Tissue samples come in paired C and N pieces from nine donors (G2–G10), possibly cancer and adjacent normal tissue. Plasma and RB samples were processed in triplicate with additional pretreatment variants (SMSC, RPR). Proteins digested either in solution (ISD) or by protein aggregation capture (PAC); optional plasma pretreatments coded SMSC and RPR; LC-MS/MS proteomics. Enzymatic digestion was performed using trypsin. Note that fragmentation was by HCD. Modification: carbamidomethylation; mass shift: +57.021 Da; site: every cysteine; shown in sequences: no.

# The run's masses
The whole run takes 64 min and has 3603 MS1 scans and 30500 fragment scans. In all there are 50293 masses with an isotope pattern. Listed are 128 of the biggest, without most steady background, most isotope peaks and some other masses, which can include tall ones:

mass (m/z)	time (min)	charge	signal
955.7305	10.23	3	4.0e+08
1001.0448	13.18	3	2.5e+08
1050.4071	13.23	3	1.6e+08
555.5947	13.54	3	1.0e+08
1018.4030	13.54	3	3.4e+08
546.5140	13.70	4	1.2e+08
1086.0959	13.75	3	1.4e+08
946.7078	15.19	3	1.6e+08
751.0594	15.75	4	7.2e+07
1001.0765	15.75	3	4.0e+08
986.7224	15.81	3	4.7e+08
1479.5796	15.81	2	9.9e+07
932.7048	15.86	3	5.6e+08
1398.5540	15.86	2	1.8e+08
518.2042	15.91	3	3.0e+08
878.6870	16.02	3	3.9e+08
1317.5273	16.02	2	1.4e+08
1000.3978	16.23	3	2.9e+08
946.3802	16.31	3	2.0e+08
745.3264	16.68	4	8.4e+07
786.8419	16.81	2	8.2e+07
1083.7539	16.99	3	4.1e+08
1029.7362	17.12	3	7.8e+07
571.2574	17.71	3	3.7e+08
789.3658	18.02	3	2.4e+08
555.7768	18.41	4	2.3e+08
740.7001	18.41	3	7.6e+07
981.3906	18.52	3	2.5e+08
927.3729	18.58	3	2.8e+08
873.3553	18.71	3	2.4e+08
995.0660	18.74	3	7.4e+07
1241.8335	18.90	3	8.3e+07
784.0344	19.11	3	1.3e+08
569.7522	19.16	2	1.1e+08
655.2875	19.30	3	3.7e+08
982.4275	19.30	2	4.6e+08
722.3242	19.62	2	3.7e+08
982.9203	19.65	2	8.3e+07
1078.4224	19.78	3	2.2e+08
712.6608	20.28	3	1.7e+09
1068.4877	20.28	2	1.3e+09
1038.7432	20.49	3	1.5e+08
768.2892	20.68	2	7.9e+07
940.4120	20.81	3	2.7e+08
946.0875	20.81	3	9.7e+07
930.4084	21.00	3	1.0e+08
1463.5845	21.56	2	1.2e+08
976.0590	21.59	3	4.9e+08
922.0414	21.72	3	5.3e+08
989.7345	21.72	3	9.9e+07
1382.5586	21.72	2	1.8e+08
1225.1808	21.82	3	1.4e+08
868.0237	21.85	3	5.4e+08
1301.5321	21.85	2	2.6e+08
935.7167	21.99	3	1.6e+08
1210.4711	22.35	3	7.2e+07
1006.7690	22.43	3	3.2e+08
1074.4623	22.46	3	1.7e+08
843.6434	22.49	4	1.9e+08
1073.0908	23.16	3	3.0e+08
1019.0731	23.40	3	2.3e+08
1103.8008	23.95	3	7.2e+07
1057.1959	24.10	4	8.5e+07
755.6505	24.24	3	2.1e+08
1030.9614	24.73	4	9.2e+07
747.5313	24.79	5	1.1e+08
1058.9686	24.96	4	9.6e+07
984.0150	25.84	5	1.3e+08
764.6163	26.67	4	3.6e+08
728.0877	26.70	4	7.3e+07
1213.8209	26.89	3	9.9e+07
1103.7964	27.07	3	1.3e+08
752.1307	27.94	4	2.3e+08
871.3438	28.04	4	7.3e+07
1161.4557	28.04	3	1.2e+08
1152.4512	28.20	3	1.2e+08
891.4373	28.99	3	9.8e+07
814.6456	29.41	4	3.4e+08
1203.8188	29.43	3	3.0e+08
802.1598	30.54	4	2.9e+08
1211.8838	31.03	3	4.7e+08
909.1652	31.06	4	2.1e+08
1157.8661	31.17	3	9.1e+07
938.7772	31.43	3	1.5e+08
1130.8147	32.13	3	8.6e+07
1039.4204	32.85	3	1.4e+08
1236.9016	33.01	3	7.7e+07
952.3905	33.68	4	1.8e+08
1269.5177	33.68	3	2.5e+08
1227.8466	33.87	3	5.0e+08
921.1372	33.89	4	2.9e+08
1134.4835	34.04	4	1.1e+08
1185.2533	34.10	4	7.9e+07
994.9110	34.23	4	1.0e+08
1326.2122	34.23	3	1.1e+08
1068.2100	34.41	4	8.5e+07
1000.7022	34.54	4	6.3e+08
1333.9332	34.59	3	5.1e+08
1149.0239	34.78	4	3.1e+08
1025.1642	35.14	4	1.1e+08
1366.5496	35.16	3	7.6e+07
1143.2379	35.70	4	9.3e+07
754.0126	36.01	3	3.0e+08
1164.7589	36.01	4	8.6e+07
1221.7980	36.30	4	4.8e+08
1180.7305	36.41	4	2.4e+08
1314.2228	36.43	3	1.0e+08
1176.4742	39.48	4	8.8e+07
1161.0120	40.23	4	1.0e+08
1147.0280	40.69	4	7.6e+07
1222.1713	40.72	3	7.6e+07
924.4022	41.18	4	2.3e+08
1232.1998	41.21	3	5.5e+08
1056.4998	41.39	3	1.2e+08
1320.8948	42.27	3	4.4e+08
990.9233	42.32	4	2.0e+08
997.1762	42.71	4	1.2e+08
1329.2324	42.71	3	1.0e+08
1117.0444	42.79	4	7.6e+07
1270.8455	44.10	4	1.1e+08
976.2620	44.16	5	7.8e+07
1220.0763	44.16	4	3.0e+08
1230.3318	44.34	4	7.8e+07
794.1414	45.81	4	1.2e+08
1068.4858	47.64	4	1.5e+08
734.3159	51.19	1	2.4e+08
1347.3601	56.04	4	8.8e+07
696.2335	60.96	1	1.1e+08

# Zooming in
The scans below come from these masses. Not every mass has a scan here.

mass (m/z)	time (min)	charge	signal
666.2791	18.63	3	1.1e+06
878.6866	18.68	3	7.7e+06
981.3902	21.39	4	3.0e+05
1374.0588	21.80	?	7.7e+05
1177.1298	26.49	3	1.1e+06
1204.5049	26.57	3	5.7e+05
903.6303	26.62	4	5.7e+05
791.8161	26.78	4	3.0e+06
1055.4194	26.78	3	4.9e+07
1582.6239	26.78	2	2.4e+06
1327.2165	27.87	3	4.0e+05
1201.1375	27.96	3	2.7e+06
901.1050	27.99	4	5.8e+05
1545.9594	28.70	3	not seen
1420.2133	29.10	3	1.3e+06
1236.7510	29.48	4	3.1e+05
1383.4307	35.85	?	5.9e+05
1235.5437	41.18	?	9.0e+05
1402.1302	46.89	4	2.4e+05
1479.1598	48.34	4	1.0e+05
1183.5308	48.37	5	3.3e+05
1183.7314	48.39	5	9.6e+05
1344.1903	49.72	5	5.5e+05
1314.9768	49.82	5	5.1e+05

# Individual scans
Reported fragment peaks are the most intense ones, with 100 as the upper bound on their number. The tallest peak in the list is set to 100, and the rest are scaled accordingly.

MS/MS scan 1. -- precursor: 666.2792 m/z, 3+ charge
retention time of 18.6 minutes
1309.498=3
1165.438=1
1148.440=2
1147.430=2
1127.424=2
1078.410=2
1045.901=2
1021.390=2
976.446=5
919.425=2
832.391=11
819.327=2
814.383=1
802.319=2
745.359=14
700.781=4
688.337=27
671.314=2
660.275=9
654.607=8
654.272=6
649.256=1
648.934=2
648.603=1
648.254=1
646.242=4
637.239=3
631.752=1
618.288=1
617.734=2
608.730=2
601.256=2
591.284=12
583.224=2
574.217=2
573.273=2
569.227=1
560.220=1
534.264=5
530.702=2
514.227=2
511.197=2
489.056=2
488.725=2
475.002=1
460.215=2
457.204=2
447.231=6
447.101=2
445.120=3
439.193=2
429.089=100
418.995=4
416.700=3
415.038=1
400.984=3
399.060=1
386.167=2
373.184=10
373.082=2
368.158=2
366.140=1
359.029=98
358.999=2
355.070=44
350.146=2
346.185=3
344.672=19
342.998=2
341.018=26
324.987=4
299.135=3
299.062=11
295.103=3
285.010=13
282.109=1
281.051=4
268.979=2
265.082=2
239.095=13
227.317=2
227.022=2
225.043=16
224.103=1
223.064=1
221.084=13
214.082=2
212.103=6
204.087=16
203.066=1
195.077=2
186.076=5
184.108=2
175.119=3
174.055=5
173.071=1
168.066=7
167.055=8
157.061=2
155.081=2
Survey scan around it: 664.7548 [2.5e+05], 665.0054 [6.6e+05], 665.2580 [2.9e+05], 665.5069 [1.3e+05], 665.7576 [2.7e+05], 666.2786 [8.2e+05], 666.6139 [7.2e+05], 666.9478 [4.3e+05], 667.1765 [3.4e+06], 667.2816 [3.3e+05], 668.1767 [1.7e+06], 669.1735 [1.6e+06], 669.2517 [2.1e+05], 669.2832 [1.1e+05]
Putative peptide: MENSDSNDKGSGDQSAAQR
Confidence: possible
Fragment assignments: y1 (175.119); y8 (832.391); y8++ (416.700); y9 (919.425); y9++ (460.215); y10 (976.446); y10++ (488.725); b9 (1021.390); b9++ (511.197); b10 (1078.410); b11 (1165.438); b11++ (583.224); y8-H2O (814.383); b10-H2O++ (530.702); b11-H2O (1147.430); b11-H2O++ (574.217); precursor-H2O+++ (660.275); b11-H2O isotope (1148.440)

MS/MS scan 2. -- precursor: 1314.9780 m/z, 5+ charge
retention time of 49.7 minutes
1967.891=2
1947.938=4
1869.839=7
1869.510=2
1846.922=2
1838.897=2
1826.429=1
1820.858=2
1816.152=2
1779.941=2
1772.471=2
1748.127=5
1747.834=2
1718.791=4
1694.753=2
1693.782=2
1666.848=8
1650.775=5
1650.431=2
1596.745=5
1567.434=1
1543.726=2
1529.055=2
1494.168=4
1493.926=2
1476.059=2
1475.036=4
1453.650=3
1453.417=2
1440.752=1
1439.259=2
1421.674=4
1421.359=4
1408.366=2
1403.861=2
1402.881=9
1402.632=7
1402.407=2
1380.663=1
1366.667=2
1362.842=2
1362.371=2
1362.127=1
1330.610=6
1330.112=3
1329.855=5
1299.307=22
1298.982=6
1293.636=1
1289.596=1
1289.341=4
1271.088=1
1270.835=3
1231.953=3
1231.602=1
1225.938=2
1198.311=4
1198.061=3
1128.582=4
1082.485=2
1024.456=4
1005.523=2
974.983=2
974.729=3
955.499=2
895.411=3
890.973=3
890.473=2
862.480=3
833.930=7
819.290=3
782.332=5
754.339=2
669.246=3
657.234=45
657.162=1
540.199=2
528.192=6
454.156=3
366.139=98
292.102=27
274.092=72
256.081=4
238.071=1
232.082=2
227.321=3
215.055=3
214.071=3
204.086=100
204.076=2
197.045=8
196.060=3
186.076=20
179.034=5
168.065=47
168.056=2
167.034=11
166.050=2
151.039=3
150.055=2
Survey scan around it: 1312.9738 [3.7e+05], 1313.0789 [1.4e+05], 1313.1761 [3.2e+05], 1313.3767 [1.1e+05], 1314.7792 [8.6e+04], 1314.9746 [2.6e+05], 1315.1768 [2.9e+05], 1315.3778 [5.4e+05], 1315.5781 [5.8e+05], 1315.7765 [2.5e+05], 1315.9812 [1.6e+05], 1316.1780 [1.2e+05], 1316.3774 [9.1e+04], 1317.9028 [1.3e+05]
Putative peptide: ADTHDEILEGLNFNLTEIPEAQIHEGFQELLR carrying about 2879 Da of N-glycan of unsettled composition
Confidence: probable
Fragment assignments: y7 (862.480); y9 (1128.582); y12 (1440.752); y14 (1666.848); y14++ (833.930); y15 (1779.941); y15++ (890.473); y17++ (1005.523); b5 (540.199); b6 (669.246); b7 (782.332); b8 (895.411); b9 (1024.456); b30-H2O++ (1693.782); a7 (754.339); oxonium HexNAc-2H2O (168.065); oxonium HexNAc-H2O (186.076); oxonium HexNAc (204.086); oxonium NeuAc-H2O (274.092); oxonium NeuAc (292.102); oxonium HexHexNAc (366.139); oxonium Hex2HexNAc (528.192); oxonium HexHexNAcNeuAc (657.234); Y1+++ (1298.982); Y2+++ (1366.667); Y1++ (1947.938); y15++ isotope (890.973); Y1+++ isotope (1299.307)

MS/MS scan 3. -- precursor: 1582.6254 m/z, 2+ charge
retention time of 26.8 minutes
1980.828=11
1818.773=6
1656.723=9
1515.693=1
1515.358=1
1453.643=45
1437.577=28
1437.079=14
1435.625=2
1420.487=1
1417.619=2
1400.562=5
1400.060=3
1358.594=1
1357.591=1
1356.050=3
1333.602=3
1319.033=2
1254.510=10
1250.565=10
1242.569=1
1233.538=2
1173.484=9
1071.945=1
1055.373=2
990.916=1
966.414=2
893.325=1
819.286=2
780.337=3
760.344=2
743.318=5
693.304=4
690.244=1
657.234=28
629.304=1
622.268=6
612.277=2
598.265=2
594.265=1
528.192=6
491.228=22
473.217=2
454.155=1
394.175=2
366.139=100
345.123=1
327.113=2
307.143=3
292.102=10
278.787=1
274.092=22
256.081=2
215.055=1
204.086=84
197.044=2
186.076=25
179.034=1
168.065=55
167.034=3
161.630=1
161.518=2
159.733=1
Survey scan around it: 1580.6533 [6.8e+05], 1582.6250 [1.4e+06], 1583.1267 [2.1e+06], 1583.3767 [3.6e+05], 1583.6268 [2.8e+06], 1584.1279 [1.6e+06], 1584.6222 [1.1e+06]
Putative peptide: LGN[+1913.6770]WSAMPSCK
Confidence: probable
Fragment assignments: y2 (307.143); y3 (394.175); y4 (491.228); y5 (622.268); y6 (693.304); y7 (780.337); y8 (966.414); b6 (629.304); b7 (760.344); y4-H2O (473.217); b6-NH3 (612.277); b7-NH3 (743.318); oxonium HexNAc-2H2O (168.065); oxonium HexNAc-H2O (186.076); oxonium HexNAc (204.086); oxonium NeuAc-H2O (274.092); oxonium NeuAc (292.102); oxonium HexHexNAc (366.139); oxonium Hex2HexNAc (528.192); oxonium HexHexNAcNeuAc (657.234); Y4++ (990.916); Y5++ (1071.945); Y0 (1250.565); Y1 (1453.643); Y2 (1656.723); Y3 (1818.773); Y4 (1980.828); int. PSC-H2O (327.113); int. PSC (345.123)

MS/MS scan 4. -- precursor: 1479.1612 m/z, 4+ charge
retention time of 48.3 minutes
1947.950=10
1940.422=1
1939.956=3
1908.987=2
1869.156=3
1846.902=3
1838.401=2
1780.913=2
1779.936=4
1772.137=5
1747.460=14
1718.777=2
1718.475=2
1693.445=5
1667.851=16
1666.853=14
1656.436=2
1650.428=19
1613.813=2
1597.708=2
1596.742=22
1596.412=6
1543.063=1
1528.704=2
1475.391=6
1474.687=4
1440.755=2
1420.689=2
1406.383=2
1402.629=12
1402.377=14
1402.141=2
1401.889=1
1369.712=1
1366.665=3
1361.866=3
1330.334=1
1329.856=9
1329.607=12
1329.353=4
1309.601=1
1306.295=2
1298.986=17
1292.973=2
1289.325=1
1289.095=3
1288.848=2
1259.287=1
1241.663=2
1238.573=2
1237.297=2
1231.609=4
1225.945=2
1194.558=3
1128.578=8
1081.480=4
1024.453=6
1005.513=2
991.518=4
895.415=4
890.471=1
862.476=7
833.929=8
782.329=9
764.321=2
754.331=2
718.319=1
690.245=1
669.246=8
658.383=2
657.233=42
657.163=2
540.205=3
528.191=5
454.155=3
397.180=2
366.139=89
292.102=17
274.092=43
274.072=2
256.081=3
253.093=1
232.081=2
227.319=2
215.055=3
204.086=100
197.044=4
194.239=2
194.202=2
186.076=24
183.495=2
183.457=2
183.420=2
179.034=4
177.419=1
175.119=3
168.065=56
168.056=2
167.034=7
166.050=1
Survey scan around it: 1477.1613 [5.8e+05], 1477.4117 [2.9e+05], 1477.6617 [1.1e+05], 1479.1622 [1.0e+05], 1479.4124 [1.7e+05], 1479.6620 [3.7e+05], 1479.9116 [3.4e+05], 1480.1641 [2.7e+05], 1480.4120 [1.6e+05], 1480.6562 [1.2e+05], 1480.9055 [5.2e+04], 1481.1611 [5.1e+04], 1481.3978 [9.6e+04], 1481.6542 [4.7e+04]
Putative peptide: ADTHDEILEGLNFNLTEIPEAQIHEGFQELLR carrying about 2222 Da of N-glycan of unsettled composition
Confidence: probable
Fragment assignments: y1 (175.119); y5 (658.383); y7 (862.476); y8 (991.518); y9 (1128.578); y10 (1241.663); y11 (1369.712); y12 (1440.755); y14 (1666.853); y14++ (833.929); y15 (1779.936); y15++ (890.471); y16 (1908.987); y17++ (1005.513); b5 (540.205); b6 (669.246); b7 (782.329); b8 (895.415); b9 (1024.453); b10 (1081.480); b11 (1194.558); b7-H2O (764.321); a7 (754.331); oxonium HexNAc-2H2O (168.065); oxonium HexNAc-H2O (186.076); oxonium HexNAc (204.086); oxonium NeuAc-H2O (274.092); oxonium NeuAc (292.102); oxonium HexHexNAc (366.139); oxonium Hex2HexNAc (528.191); oxonium HexHexNAcNeuAc (657.233); Y2+++ (1366.665); Y3+++ (1420.689); Y4+++ (1474.687); Y5+++ (1528.704); Y1++ (1947.950); int. HD (253.093); y14 isotope (1667.851)

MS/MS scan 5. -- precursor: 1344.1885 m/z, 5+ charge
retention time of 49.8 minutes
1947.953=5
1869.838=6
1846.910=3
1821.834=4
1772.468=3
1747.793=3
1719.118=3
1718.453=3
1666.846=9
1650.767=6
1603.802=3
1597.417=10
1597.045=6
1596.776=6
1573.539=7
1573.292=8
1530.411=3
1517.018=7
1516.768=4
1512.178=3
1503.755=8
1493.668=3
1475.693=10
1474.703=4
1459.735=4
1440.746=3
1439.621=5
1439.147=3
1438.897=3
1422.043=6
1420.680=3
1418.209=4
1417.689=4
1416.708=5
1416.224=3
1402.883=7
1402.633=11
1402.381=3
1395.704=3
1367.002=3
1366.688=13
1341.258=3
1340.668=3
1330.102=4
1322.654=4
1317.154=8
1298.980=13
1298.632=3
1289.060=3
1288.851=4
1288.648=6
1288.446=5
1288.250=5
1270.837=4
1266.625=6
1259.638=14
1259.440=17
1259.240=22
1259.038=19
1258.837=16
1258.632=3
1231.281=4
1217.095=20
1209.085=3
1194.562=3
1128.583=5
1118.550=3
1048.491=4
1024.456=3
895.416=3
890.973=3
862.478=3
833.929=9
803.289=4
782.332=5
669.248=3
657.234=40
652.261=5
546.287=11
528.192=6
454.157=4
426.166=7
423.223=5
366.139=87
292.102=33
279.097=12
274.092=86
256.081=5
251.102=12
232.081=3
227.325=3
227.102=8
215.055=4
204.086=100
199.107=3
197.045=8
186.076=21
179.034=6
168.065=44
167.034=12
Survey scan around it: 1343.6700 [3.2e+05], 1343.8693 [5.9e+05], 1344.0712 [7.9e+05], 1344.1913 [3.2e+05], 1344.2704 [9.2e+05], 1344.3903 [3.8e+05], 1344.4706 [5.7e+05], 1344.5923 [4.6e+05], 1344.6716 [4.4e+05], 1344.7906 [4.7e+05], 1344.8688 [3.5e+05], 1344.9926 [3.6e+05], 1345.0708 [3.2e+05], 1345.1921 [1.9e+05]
Putative peptide: ADTHDEILEGLNFN[+3023.0529]LTEIPEAQIHEGFQELLR with an M+2 precursor
Confidence: probable
Fragment assignments: y7 (862.478); y9 (1128.583); y12 (1440.746); y14 (1666.846); y14++ (833.929); b6 (669.248); b7 (782.332); b8 (895.416); b9 (1024.456); b11 (1194.562); y7-NH3++ (423.223); b22-H2O++ (1217.095); oxonium HexNAc-2H2O (168.065); oxonium HexNAc-H2O (186.076); oxonium HexNAc (204.086); oxonium NeuAc-H2O (274.092); oxonium NeuAc (292.102); oxonium HexHexNAc (366.139); oxonium Hex2HexNAc (528.192); oxonium HexHexNAcNeuAc (657.234); Y0+++ (1231.281); Y1+++ (1298.980); Y3+++ (1420.680); Y4+++ (1474.703); Y1++ (1947.953); int. PE-CO (199.107); int. PE (227.102)

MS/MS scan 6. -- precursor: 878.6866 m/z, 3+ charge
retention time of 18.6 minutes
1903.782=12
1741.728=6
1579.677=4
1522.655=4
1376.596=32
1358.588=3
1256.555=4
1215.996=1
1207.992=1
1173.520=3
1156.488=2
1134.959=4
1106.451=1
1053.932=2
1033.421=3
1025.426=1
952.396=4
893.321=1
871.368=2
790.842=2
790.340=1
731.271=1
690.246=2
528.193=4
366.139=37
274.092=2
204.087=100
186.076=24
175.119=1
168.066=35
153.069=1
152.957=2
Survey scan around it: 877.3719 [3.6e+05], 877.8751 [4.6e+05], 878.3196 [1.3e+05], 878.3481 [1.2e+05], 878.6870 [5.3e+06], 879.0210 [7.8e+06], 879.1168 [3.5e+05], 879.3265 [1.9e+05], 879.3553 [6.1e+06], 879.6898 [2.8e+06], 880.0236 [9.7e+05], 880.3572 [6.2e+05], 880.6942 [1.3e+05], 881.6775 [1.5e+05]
Putative peptide: unidentified

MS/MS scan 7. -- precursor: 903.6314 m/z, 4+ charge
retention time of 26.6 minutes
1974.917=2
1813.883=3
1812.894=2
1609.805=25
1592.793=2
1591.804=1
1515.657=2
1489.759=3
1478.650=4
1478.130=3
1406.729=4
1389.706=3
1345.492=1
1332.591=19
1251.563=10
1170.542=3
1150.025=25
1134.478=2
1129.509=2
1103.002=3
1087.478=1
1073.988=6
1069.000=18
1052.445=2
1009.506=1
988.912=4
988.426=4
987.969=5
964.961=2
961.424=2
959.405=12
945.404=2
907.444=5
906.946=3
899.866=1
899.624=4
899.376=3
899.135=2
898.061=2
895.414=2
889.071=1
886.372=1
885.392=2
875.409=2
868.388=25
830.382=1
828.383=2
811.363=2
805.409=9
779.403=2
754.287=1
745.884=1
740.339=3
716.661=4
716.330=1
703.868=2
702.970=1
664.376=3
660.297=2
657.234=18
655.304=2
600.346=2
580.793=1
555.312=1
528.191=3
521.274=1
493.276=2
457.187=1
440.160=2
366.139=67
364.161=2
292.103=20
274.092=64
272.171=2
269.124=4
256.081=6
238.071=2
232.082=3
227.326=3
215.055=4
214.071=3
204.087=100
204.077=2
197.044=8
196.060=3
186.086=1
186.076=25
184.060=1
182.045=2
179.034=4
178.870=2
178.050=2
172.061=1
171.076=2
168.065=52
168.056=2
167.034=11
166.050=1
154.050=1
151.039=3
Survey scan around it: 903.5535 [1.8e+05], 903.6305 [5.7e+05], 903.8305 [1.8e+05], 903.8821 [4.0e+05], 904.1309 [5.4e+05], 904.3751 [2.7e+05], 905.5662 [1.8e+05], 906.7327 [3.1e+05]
Putative peptide: GLN[+2204.7724]LTEDTYKPR
Confidence: probable
Fragment assignments: y2 (272.171); y5 (664.376); y6 (779.403); y8 (1009.506); oxonium HexNAc-2H2O (168.065); oxonium HexNAc-H2O (186.076); oxonium HexNAc (204.087); oxonium NeuAc-H2O (274.092); oxonium NeuAc (292.103); oxonium HexHexNAc (366.139); oxonium Hex2HexNAc (528.191); oxonium HexHexNAcNeuAc (657.234); Y0++ (703.868); Y1++ (805.409); Y2++ (906.946); Y3++ (987.969); Y4++ (1069.000); Y5++ (1150.025); Y0 (1406.729); Y1 (1609.805); Y2 (1812.894); Y3 (1974.917); Y2++ isotope (907.444); Y2 isotope (1813.883)

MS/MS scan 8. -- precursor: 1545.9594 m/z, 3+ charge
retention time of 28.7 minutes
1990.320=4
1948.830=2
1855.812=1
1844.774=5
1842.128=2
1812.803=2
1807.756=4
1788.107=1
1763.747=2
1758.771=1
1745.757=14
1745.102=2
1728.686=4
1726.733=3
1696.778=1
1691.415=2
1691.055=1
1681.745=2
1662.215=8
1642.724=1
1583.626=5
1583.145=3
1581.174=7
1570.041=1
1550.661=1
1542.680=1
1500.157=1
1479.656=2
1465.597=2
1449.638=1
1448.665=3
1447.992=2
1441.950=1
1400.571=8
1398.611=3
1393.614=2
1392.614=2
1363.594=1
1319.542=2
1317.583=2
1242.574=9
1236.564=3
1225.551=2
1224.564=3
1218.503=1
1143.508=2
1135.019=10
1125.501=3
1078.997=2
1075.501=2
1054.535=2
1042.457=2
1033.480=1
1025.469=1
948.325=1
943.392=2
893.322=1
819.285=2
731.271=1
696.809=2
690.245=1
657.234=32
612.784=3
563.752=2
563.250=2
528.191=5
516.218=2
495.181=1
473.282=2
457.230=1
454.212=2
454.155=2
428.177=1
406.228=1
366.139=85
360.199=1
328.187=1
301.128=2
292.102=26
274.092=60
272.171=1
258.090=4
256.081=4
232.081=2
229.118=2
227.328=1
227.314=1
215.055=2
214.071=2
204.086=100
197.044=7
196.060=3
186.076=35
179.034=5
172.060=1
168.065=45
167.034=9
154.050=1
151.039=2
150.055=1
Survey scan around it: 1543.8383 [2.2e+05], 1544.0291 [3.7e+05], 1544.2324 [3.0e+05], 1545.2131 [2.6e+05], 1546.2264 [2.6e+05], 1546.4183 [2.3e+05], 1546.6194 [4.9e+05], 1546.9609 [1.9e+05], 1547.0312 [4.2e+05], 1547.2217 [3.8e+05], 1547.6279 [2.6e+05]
Putative peptide: DIVEYYNDSNGSHVLQGR with an N-glycan of composition HexNAc5Hex6NeuAc2 (+2569.905 Da) (unlocalised)
Confidence: probable
Fragment assignments: y3 (360.199); y4 (473.282); y10 (1054.535); b2 (229.118); b3 (328.187); b4 (457.230); oxonium HexNAc-2H2O (168.065); oxonium HexNAc-H2O (186.076); oxonium HexNAc (204.086); oxonium NeuAc-H2O (274.092); oxonium NeuAc (292.102); oxonium HexHexNAc (366.139); oxonium Hex2HexNAc (528.191); oxonium HexHexNAcNeuAc (657.234); Y0++ (1033.480); Y1++ (1135.019); Y2++ (1236.564); Y3++ (1317.583); Y4++ (1398.611)

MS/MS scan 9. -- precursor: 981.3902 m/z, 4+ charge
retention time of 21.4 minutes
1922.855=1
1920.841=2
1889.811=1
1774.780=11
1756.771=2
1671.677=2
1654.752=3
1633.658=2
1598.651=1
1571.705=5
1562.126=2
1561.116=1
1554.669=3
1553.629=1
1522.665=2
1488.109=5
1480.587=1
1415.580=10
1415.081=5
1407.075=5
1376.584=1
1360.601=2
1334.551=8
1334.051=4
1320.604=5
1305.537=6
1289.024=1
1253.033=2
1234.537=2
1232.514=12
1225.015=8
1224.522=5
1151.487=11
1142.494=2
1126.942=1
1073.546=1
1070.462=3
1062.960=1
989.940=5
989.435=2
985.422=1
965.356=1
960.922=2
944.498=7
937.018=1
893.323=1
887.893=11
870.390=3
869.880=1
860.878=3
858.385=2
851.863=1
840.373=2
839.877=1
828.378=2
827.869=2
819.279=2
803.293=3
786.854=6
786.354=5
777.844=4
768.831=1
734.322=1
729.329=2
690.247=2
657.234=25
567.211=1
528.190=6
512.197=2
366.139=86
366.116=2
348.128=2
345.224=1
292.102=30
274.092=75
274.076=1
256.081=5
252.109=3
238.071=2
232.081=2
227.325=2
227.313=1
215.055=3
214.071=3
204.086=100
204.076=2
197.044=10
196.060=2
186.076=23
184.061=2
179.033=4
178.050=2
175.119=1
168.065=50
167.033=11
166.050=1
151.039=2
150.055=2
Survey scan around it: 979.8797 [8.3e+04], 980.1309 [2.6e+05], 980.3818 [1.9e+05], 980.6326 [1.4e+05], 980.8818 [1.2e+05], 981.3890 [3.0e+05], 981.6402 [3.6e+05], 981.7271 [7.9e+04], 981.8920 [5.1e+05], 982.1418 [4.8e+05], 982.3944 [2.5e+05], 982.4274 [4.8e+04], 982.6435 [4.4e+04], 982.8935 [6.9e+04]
Putative peptide: N[+2350.8304]HSCEPCQTLAVR
Confidence: probable
Fragment assignments: y1 (175.119); y3 (345.224); y8 (944.498); y9 (1073.546); y11 (1320.604); y12++ (729.329); b2 (252.109); oxonium HexNAc-2H2O (168.065); oxonium HexNAc-H2O (186.076); oxonium HexNAc (204.086); oxonium NeuAc-H2O (274.092); oxonium NeuAc (292.102); oxonium HexHexNAc (366.139); oxonium HexHexNAcFuc (512.197); oxonium Hex2HexNAc (528.190); oxonium HexHexNAcNeuAc (657.234); Y0++ (786.354); Y1++ (887.893); Y1+Fuc++ (960.922); Y2++ (989.435); Y3++ (1070.462); Y4++ (1151.487); Y5++ (1232.514); Y0 (1571.705); Y1 (1774.780); Y1+Fuc (1920.841); Y0++ isotope (786.854)

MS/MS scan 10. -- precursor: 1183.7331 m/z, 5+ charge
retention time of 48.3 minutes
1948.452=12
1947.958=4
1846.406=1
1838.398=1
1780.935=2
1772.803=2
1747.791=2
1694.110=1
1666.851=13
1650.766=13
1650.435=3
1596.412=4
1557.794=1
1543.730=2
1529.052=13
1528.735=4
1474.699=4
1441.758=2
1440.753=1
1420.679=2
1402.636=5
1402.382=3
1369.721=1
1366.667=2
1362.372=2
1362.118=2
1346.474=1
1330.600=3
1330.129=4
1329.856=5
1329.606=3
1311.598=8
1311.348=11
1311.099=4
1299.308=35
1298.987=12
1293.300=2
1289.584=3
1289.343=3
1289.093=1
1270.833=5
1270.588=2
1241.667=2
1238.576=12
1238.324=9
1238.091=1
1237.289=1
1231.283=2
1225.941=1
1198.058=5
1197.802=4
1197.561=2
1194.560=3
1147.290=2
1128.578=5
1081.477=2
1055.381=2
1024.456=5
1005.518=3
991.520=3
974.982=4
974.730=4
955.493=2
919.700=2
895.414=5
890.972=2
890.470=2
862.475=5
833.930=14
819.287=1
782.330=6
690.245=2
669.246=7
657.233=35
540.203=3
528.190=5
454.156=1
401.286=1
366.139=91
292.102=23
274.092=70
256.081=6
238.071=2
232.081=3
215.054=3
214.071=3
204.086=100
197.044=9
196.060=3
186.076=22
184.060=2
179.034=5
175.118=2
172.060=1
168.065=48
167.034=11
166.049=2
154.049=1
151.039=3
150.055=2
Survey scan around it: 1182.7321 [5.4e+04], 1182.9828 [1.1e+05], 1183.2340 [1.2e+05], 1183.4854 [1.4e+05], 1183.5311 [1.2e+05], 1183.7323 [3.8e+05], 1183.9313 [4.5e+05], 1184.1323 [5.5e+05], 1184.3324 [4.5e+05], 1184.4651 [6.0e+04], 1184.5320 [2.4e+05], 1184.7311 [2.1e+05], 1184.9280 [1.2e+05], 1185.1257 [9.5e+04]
Putative peptide: ADTHDEILEGLNFNLTEIPEAQIHEGFQELLR plus an N-glycan near 2223 Da; its composition is open
Confidence: probable
Fragment assignments: y1 (175.118); y3 (401.286); y7 (862.475); y8 (991.520); y9 (1128.578); y10 (1241.667); y11 (1369.721); y12 (1440.753); y14 (1666.851); y14++ (833.930); y15++ (890.470); y17++ (1005.518); b5 (540.203); b6 (669.246); b7 (782.330); b8 (895.414); b9 (1024.456); b10 (1081.477); b11 (1194.560); oxonium HexNAc-2H2O (168.065); oxonium HexNAc-H2O (186.076); oxonium HexNAc (204.086); oxonium HexHexNAc (366.139); oxonium Hex2HexNAc (528.190); Y0+++ (1231.283); Y2+++ (1366.667); Y3+++ (1420.679); Y4+++ (1474.699); Y0++ (1846.406); Y1++ (1947.958); y15++ isotope (890.972); y12 isotope (1441.758); Y1++ isotope (1948.452)

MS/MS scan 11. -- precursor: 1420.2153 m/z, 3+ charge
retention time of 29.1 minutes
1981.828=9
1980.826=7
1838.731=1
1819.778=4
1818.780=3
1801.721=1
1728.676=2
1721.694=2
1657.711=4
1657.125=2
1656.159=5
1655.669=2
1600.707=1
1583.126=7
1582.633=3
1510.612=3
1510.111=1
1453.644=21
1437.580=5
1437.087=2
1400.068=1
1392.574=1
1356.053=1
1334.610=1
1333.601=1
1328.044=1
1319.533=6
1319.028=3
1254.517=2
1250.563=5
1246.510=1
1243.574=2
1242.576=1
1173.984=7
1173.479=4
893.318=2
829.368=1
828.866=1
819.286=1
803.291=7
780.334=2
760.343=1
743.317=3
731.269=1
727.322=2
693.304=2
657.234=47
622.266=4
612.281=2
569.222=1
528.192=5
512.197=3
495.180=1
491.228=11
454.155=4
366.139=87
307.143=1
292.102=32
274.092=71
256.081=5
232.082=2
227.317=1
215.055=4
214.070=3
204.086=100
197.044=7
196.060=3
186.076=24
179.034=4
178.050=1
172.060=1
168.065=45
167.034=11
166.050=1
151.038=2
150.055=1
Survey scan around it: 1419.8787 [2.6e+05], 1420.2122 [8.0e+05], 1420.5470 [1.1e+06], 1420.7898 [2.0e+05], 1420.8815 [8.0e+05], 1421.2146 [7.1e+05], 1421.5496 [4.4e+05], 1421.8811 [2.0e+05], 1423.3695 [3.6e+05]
Putative peptide: LGN[+3007.0580]WSAMPSCK with an M+1 precursor
Confidence: probable
Fragment assignments: y2 (307.143); y4 (491.228); y5 (622.266); y6 (693.304); y7 (780.334); b7 (760.343); b6-NH3 (612.281); b7-NH3 (743.317); oxonium HexNAc-2H2O (168.065); oxonium HexNAc-H2O (186.076); oxonium HexNAc (204.086); oxonium NeuAc-H2O (274.092); oxonium NeuAc (292.102); oxonium HexHexNAc (366.139); oxonium HexHexNAcFuc (512.197); oxonium Hex2HexNAc (528.192); oxonium HexHexNAcNeuAc (657.234); Y1++ (727.322); Y2++ (828.866); Y0 (1250.563); Y1 (1453.644); Y3 (1818.780); Y4 (1980.826); Y2++ isotope (829.368); Y3 isotope (1819.778); Y4 isotope (1981.828)

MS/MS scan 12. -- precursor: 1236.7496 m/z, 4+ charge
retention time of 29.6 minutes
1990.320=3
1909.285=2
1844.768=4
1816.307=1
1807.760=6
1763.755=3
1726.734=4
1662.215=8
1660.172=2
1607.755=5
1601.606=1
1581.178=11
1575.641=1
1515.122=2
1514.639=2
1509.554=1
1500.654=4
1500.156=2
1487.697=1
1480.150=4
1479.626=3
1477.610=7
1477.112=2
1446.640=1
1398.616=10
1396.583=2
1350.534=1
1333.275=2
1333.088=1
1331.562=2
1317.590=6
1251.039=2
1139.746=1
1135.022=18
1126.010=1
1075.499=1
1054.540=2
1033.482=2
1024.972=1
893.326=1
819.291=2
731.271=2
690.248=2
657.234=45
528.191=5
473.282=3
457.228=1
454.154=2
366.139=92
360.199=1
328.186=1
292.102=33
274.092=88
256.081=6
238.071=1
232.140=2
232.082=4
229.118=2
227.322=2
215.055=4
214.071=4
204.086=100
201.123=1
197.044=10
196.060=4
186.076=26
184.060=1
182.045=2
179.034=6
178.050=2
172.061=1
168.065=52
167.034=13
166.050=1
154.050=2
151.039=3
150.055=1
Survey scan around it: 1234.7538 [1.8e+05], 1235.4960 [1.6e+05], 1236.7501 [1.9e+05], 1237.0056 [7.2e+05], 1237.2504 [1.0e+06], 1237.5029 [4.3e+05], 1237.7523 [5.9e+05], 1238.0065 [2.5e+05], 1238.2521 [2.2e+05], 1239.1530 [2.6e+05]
Putative peptide: DIVEYYNDSNGSHVLQGR plus an N-glycan near 2878 Da; its composition is open
Confidence: probable
Fragment assignments: y2 (232.140); y3 (360.199); y4 (473.282); y10 (1054.540); b2 (229.118); b3 (328.186); b4 (457.228); a2 (201.123); oxonium HexNAc-2H2O (168.065); oxonium HexNAc-H2O (186.076); oxonium HexNAc (204.086); oxonium NeuAc-H2O (274.092); oxonium NeuAc (292.102); oxonium HexHexNAc (366.139); oxonium Hex2HexNAc (528.191); oxonium HexHexNAcNeuAc (657.234); Y0++ (1033.482); Y1++ (1135.022); Y3++ (1317.590); Y4++ (1398.616); Y5++ (1479.626)

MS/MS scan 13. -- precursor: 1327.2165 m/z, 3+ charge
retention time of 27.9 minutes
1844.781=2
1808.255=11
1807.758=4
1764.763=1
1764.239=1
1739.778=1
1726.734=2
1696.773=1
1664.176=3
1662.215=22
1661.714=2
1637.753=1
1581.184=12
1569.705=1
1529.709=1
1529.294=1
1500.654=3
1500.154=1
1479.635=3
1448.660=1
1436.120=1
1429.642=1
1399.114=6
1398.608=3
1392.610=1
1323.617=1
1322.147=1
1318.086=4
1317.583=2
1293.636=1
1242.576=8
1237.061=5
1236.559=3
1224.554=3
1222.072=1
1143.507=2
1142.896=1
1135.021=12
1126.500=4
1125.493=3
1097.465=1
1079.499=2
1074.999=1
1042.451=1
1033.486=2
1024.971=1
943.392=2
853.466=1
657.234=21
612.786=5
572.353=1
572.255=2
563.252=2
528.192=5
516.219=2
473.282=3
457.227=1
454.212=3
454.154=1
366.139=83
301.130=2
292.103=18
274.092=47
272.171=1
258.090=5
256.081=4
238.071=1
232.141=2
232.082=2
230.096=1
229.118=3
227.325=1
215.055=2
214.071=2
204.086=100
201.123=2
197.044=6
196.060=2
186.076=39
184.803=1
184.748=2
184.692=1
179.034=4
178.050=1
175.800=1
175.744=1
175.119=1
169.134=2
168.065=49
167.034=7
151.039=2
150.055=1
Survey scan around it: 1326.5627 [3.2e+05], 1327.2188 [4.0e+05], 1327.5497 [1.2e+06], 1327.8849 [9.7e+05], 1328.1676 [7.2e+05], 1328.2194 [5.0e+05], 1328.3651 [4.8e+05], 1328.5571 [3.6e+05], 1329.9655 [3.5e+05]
Putative peptide: DIVEYYNDSNGSHVLQGR with an N-glycan of composition HexNAc4Hex5NeuAc1 (+1913.677 Da); the site is not settled
Confidence: probable
Fragment assignments: y1 (175.119); y2 (232.141); y4 (473.282); y5 (572.353); y8 (853.466); b2 (229.118); b4 (457.227); y13-NH3 (1429.642); a2 (201.123); oxonium HexNAc-2H2O (168.065); oxonium HexNAc-H2O (186.076); oxonium HexNAc (204.086); oxonium NeuAc-H2O (274.092); oxonium NeuAc (292.103); oxonium HexHexNAc (366.139); oxonium Hex2HexNAc (528.192); oxonium HexHexNAcNeuAc (657.234); Y0++ (1033.486); Y1++ (1135.021); Y2++ (1236.559); Y3++ (1317.583); Y4++ (1398.608); Y5++ (1479.635); Y2++ isotope (1237.061); Y3++ isotope (1318.086); Y4++ isotope (1399.114)

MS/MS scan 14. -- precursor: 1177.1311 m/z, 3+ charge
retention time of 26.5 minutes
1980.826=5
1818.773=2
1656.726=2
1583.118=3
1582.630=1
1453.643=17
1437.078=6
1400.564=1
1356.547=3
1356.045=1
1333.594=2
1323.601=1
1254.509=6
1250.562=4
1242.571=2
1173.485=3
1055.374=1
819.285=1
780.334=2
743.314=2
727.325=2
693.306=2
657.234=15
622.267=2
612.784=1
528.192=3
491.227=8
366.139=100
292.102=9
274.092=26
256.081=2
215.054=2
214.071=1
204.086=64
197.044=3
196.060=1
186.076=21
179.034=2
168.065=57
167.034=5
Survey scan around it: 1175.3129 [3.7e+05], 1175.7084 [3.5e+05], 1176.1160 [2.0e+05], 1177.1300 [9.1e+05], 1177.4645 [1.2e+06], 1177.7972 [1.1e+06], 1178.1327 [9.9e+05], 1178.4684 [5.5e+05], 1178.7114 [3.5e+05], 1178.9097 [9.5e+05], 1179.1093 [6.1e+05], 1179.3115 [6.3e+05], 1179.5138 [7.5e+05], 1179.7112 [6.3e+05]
Putative peptide: LGN[+2278.8092]WSAMPSCK
Confidence: probable
Fragment assignments: y4 (491.227); y5 (622.267); y6 (693.306); y7 (780.334); b7-NH3 (743.314); oxonium HexNAc-2H2O (168.065); oxonium HexNAc-H2O (186.076); oxonium HexNAc (204.086); oxonium NeuAc-H2O (274.092); oxonium NeuAc (292.102); oxonium HexHexNAc (366.139); oxonium Hex2HexNAc (528.192); oxonium HexHexNAcNeuAc (657.234); Y1++ (727.325); Y0 (1250.562); Y1 (1453.643); Y2 (1656.726); Y3 (1818.773); Y4 (1980.826)

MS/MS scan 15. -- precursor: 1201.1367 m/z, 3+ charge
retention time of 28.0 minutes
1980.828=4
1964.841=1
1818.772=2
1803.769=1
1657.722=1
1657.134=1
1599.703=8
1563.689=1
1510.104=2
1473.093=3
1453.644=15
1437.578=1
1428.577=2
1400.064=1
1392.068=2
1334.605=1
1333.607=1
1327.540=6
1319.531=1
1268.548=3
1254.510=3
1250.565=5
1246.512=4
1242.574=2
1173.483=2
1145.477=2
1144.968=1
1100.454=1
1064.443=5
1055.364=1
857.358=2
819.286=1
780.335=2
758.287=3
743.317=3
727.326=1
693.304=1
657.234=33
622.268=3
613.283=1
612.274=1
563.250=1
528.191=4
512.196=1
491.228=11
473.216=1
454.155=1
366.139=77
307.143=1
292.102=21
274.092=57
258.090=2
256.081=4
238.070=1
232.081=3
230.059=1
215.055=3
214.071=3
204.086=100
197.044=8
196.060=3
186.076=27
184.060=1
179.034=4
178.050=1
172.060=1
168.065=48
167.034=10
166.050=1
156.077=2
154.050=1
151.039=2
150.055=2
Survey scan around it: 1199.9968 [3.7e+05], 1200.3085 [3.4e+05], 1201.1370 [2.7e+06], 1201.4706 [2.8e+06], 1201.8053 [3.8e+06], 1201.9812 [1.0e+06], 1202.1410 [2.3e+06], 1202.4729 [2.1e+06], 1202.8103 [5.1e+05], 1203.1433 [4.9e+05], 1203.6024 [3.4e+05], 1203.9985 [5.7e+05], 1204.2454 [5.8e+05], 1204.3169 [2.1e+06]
Putative peptide: LGN[+2350.8304]WSAMPSCK
Confidence: probable
Fragment assignments: y2 (307.143); y4 (491.228); y5 (622.268); y6 (693.304); y7 (780.335); y4-H2O (473.216); b6-NH3 (612.274); b7-NH3 (743.317); oxonium HexNAc-2H2O (168.065); oxonium HexNAc-H2O (186.076); oxonium HexNAc (204.086); oxonium NeuAc-H2O (274.092); oxonium NeuAc (292.102); oxonium HexHexNAc (366.139); oxonium HexHexNAcFuc (512.196); oxonium Hex2HexNAc (528.191); oxonium HexHexNAcNeuAc (657.234); Y1++ (727.326); Y0 (1250.565); Y1 (1453.644); Y1+Fuc (1599.703); Y3 (1818.772); Y4 (1980.828)

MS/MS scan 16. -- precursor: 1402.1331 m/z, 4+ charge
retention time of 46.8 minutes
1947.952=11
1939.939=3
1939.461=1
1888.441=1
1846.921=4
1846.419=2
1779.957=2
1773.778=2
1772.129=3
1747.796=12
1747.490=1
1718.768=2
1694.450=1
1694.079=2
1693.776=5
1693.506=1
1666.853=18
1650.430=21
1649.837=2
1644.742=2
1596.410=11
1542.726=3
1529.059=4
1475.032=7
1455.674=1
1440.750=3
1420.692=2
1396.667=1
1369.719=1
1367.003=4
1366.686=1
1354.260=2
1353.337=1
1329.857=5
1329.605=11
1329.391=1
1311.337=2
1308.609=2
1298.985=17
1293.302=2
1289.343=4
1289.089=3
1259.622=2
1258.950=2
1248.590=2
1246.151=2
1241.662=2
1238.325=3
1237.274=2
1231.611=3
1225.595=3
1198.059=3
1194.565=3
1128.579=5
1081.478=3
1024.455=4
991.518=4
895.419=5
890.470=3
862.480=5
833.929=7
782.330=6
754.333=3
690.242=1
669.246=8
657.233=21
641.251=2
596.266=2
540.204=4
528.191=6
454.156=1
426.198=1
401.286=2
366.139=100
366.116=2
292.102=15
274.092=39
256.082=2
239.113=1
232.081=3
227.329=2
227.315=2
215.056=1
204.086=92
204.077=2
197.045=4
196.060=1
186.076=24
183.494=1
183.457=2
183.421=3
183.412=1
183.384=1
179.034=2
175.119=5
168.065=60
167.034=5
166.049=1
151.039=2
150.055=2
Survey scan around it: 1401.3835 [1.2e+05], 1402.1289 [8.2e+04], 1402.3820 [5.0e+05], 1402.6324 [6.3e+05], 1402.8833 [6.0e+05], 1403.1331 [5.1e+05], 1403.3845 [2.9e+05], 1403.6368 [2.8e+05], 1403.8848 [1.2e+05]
Putative peptide: ADTHDEILEGLNFN[+1913.6770]LTEIPEAQIHEGFQELLR
Confidence: probable
Fragment assignments: y1 (175.119); y3 (401.286); y7 (862.480); y8 (991.518); y9 (1128.579); y10 (1241.662); y11 (1369.719); y12 (1440.750); y14 (1666.853); y14++ (833.929); y15++ (890.470); b5 (540.204); b6 (669.246); b7 (782.330); b8 (895.419); b9 (1024.455); b10 (1081.478); b11 (1194.565); b12 (1308.609); b13 (1455.674); y14-NH3 (1649.837); a6 (641.251); a7 (754.333); oxonium HexNAc-2H2O (168.065); oxonium HexNAc-H2O (186.076); oxonium HexNAc (204.086); oxonium NeuAc-H2O (274.092); oxonium NeuAc (292.102); oxonium HexHexNAc (366.139); oxonium Hex2HexNAc (528.191); oxonium HexHexNAcNeuAc (657.233); Y3+++ (1420.692); Y0++ (1846.419); Y1++ (1947.952); int. TH (239.113); int. PEAQ (426.198); Y0++ isotope (1846.921)

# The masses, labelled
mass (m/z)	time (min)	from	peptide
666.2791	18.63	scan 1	MENSDSNDKGSGDQSAAQR (uncertain)
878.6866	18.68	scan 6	not assigned
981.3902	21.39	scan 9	N[+2350.8304]HSCEPCQTLAVR
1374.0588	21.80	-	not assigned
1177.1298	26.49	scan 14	LGN[+2278.8092]WSAMPSCK
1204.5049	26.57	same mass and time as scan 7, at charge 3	GLN[+2204.7724]LTEDTYKPR
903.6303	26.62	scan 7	GLN[+2204.7724]LTEDTYKPR
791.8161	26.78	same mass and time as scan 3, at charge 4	LGN[+1913.6770]WSAMPSCK
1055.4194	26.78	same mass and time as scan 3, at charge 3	LGN[+1913.6770]WSAMPSCK
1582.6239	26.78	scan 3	LGN[+1913.6770]WSAMPSCK
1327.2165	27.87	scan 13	DIVEYYNDSNGSHVLQGR + an N-glycan of composition HexNAc4Hex5NeuAc1 (+1913.677 Da) (site open)
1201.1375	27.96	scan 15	LGN[+2350.8304]WSAMPSCK
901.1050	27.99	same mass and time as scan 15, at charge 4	LGN[+2350.8304]WSAMPSCK
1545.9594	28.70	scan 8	DIVEYYNDSNGSHVLQGR, carrying an N-glycan of composition HexNAc5Hex6NeuAc2 (+2569.905 Da) at an undetermined site
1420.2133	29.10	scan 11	LGN[+3007.0580]WSAMPSCK with an M+1 precursor
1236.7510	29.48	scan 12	DIVEYYNDSNGSHVLQGR with an N-glycan of about 2878 Da, composition not settled
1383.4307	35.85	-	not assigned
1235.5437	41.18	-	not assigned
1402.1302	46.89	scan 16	ADTHDEILEGLNFN[+1913.6770]LTEIPEAQIHEGFQELLR
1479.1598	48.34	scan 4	ADTHDEILEGLNFNLTEIPEAQIHEGFQELLR, glycosylated (about 2222 Da of glycan, composition uncertain)
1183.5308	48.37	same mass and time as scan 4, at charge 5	ADTHDEILEGLNFNLTEIPEAQIHEGFQELLR with an N-glycan of about 2222 Da, composition not settled
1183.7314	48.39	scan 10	ADTHDEILEGLNFNLTEIPEAQIHEGFQELLR, glycosylated (about 2223 Da of glycan, composition uncertain)
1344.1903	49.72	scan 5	ADTHDEILEGLNFN[+3023.0529]LTEIPEAQIHEGFQELLR with an M+2 precursor
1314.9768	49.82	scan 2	ADTHDEILEGLNFNLTEIPEAQIHEGFQELLR carrying about 2879 Da of N-glycan of unsettled composition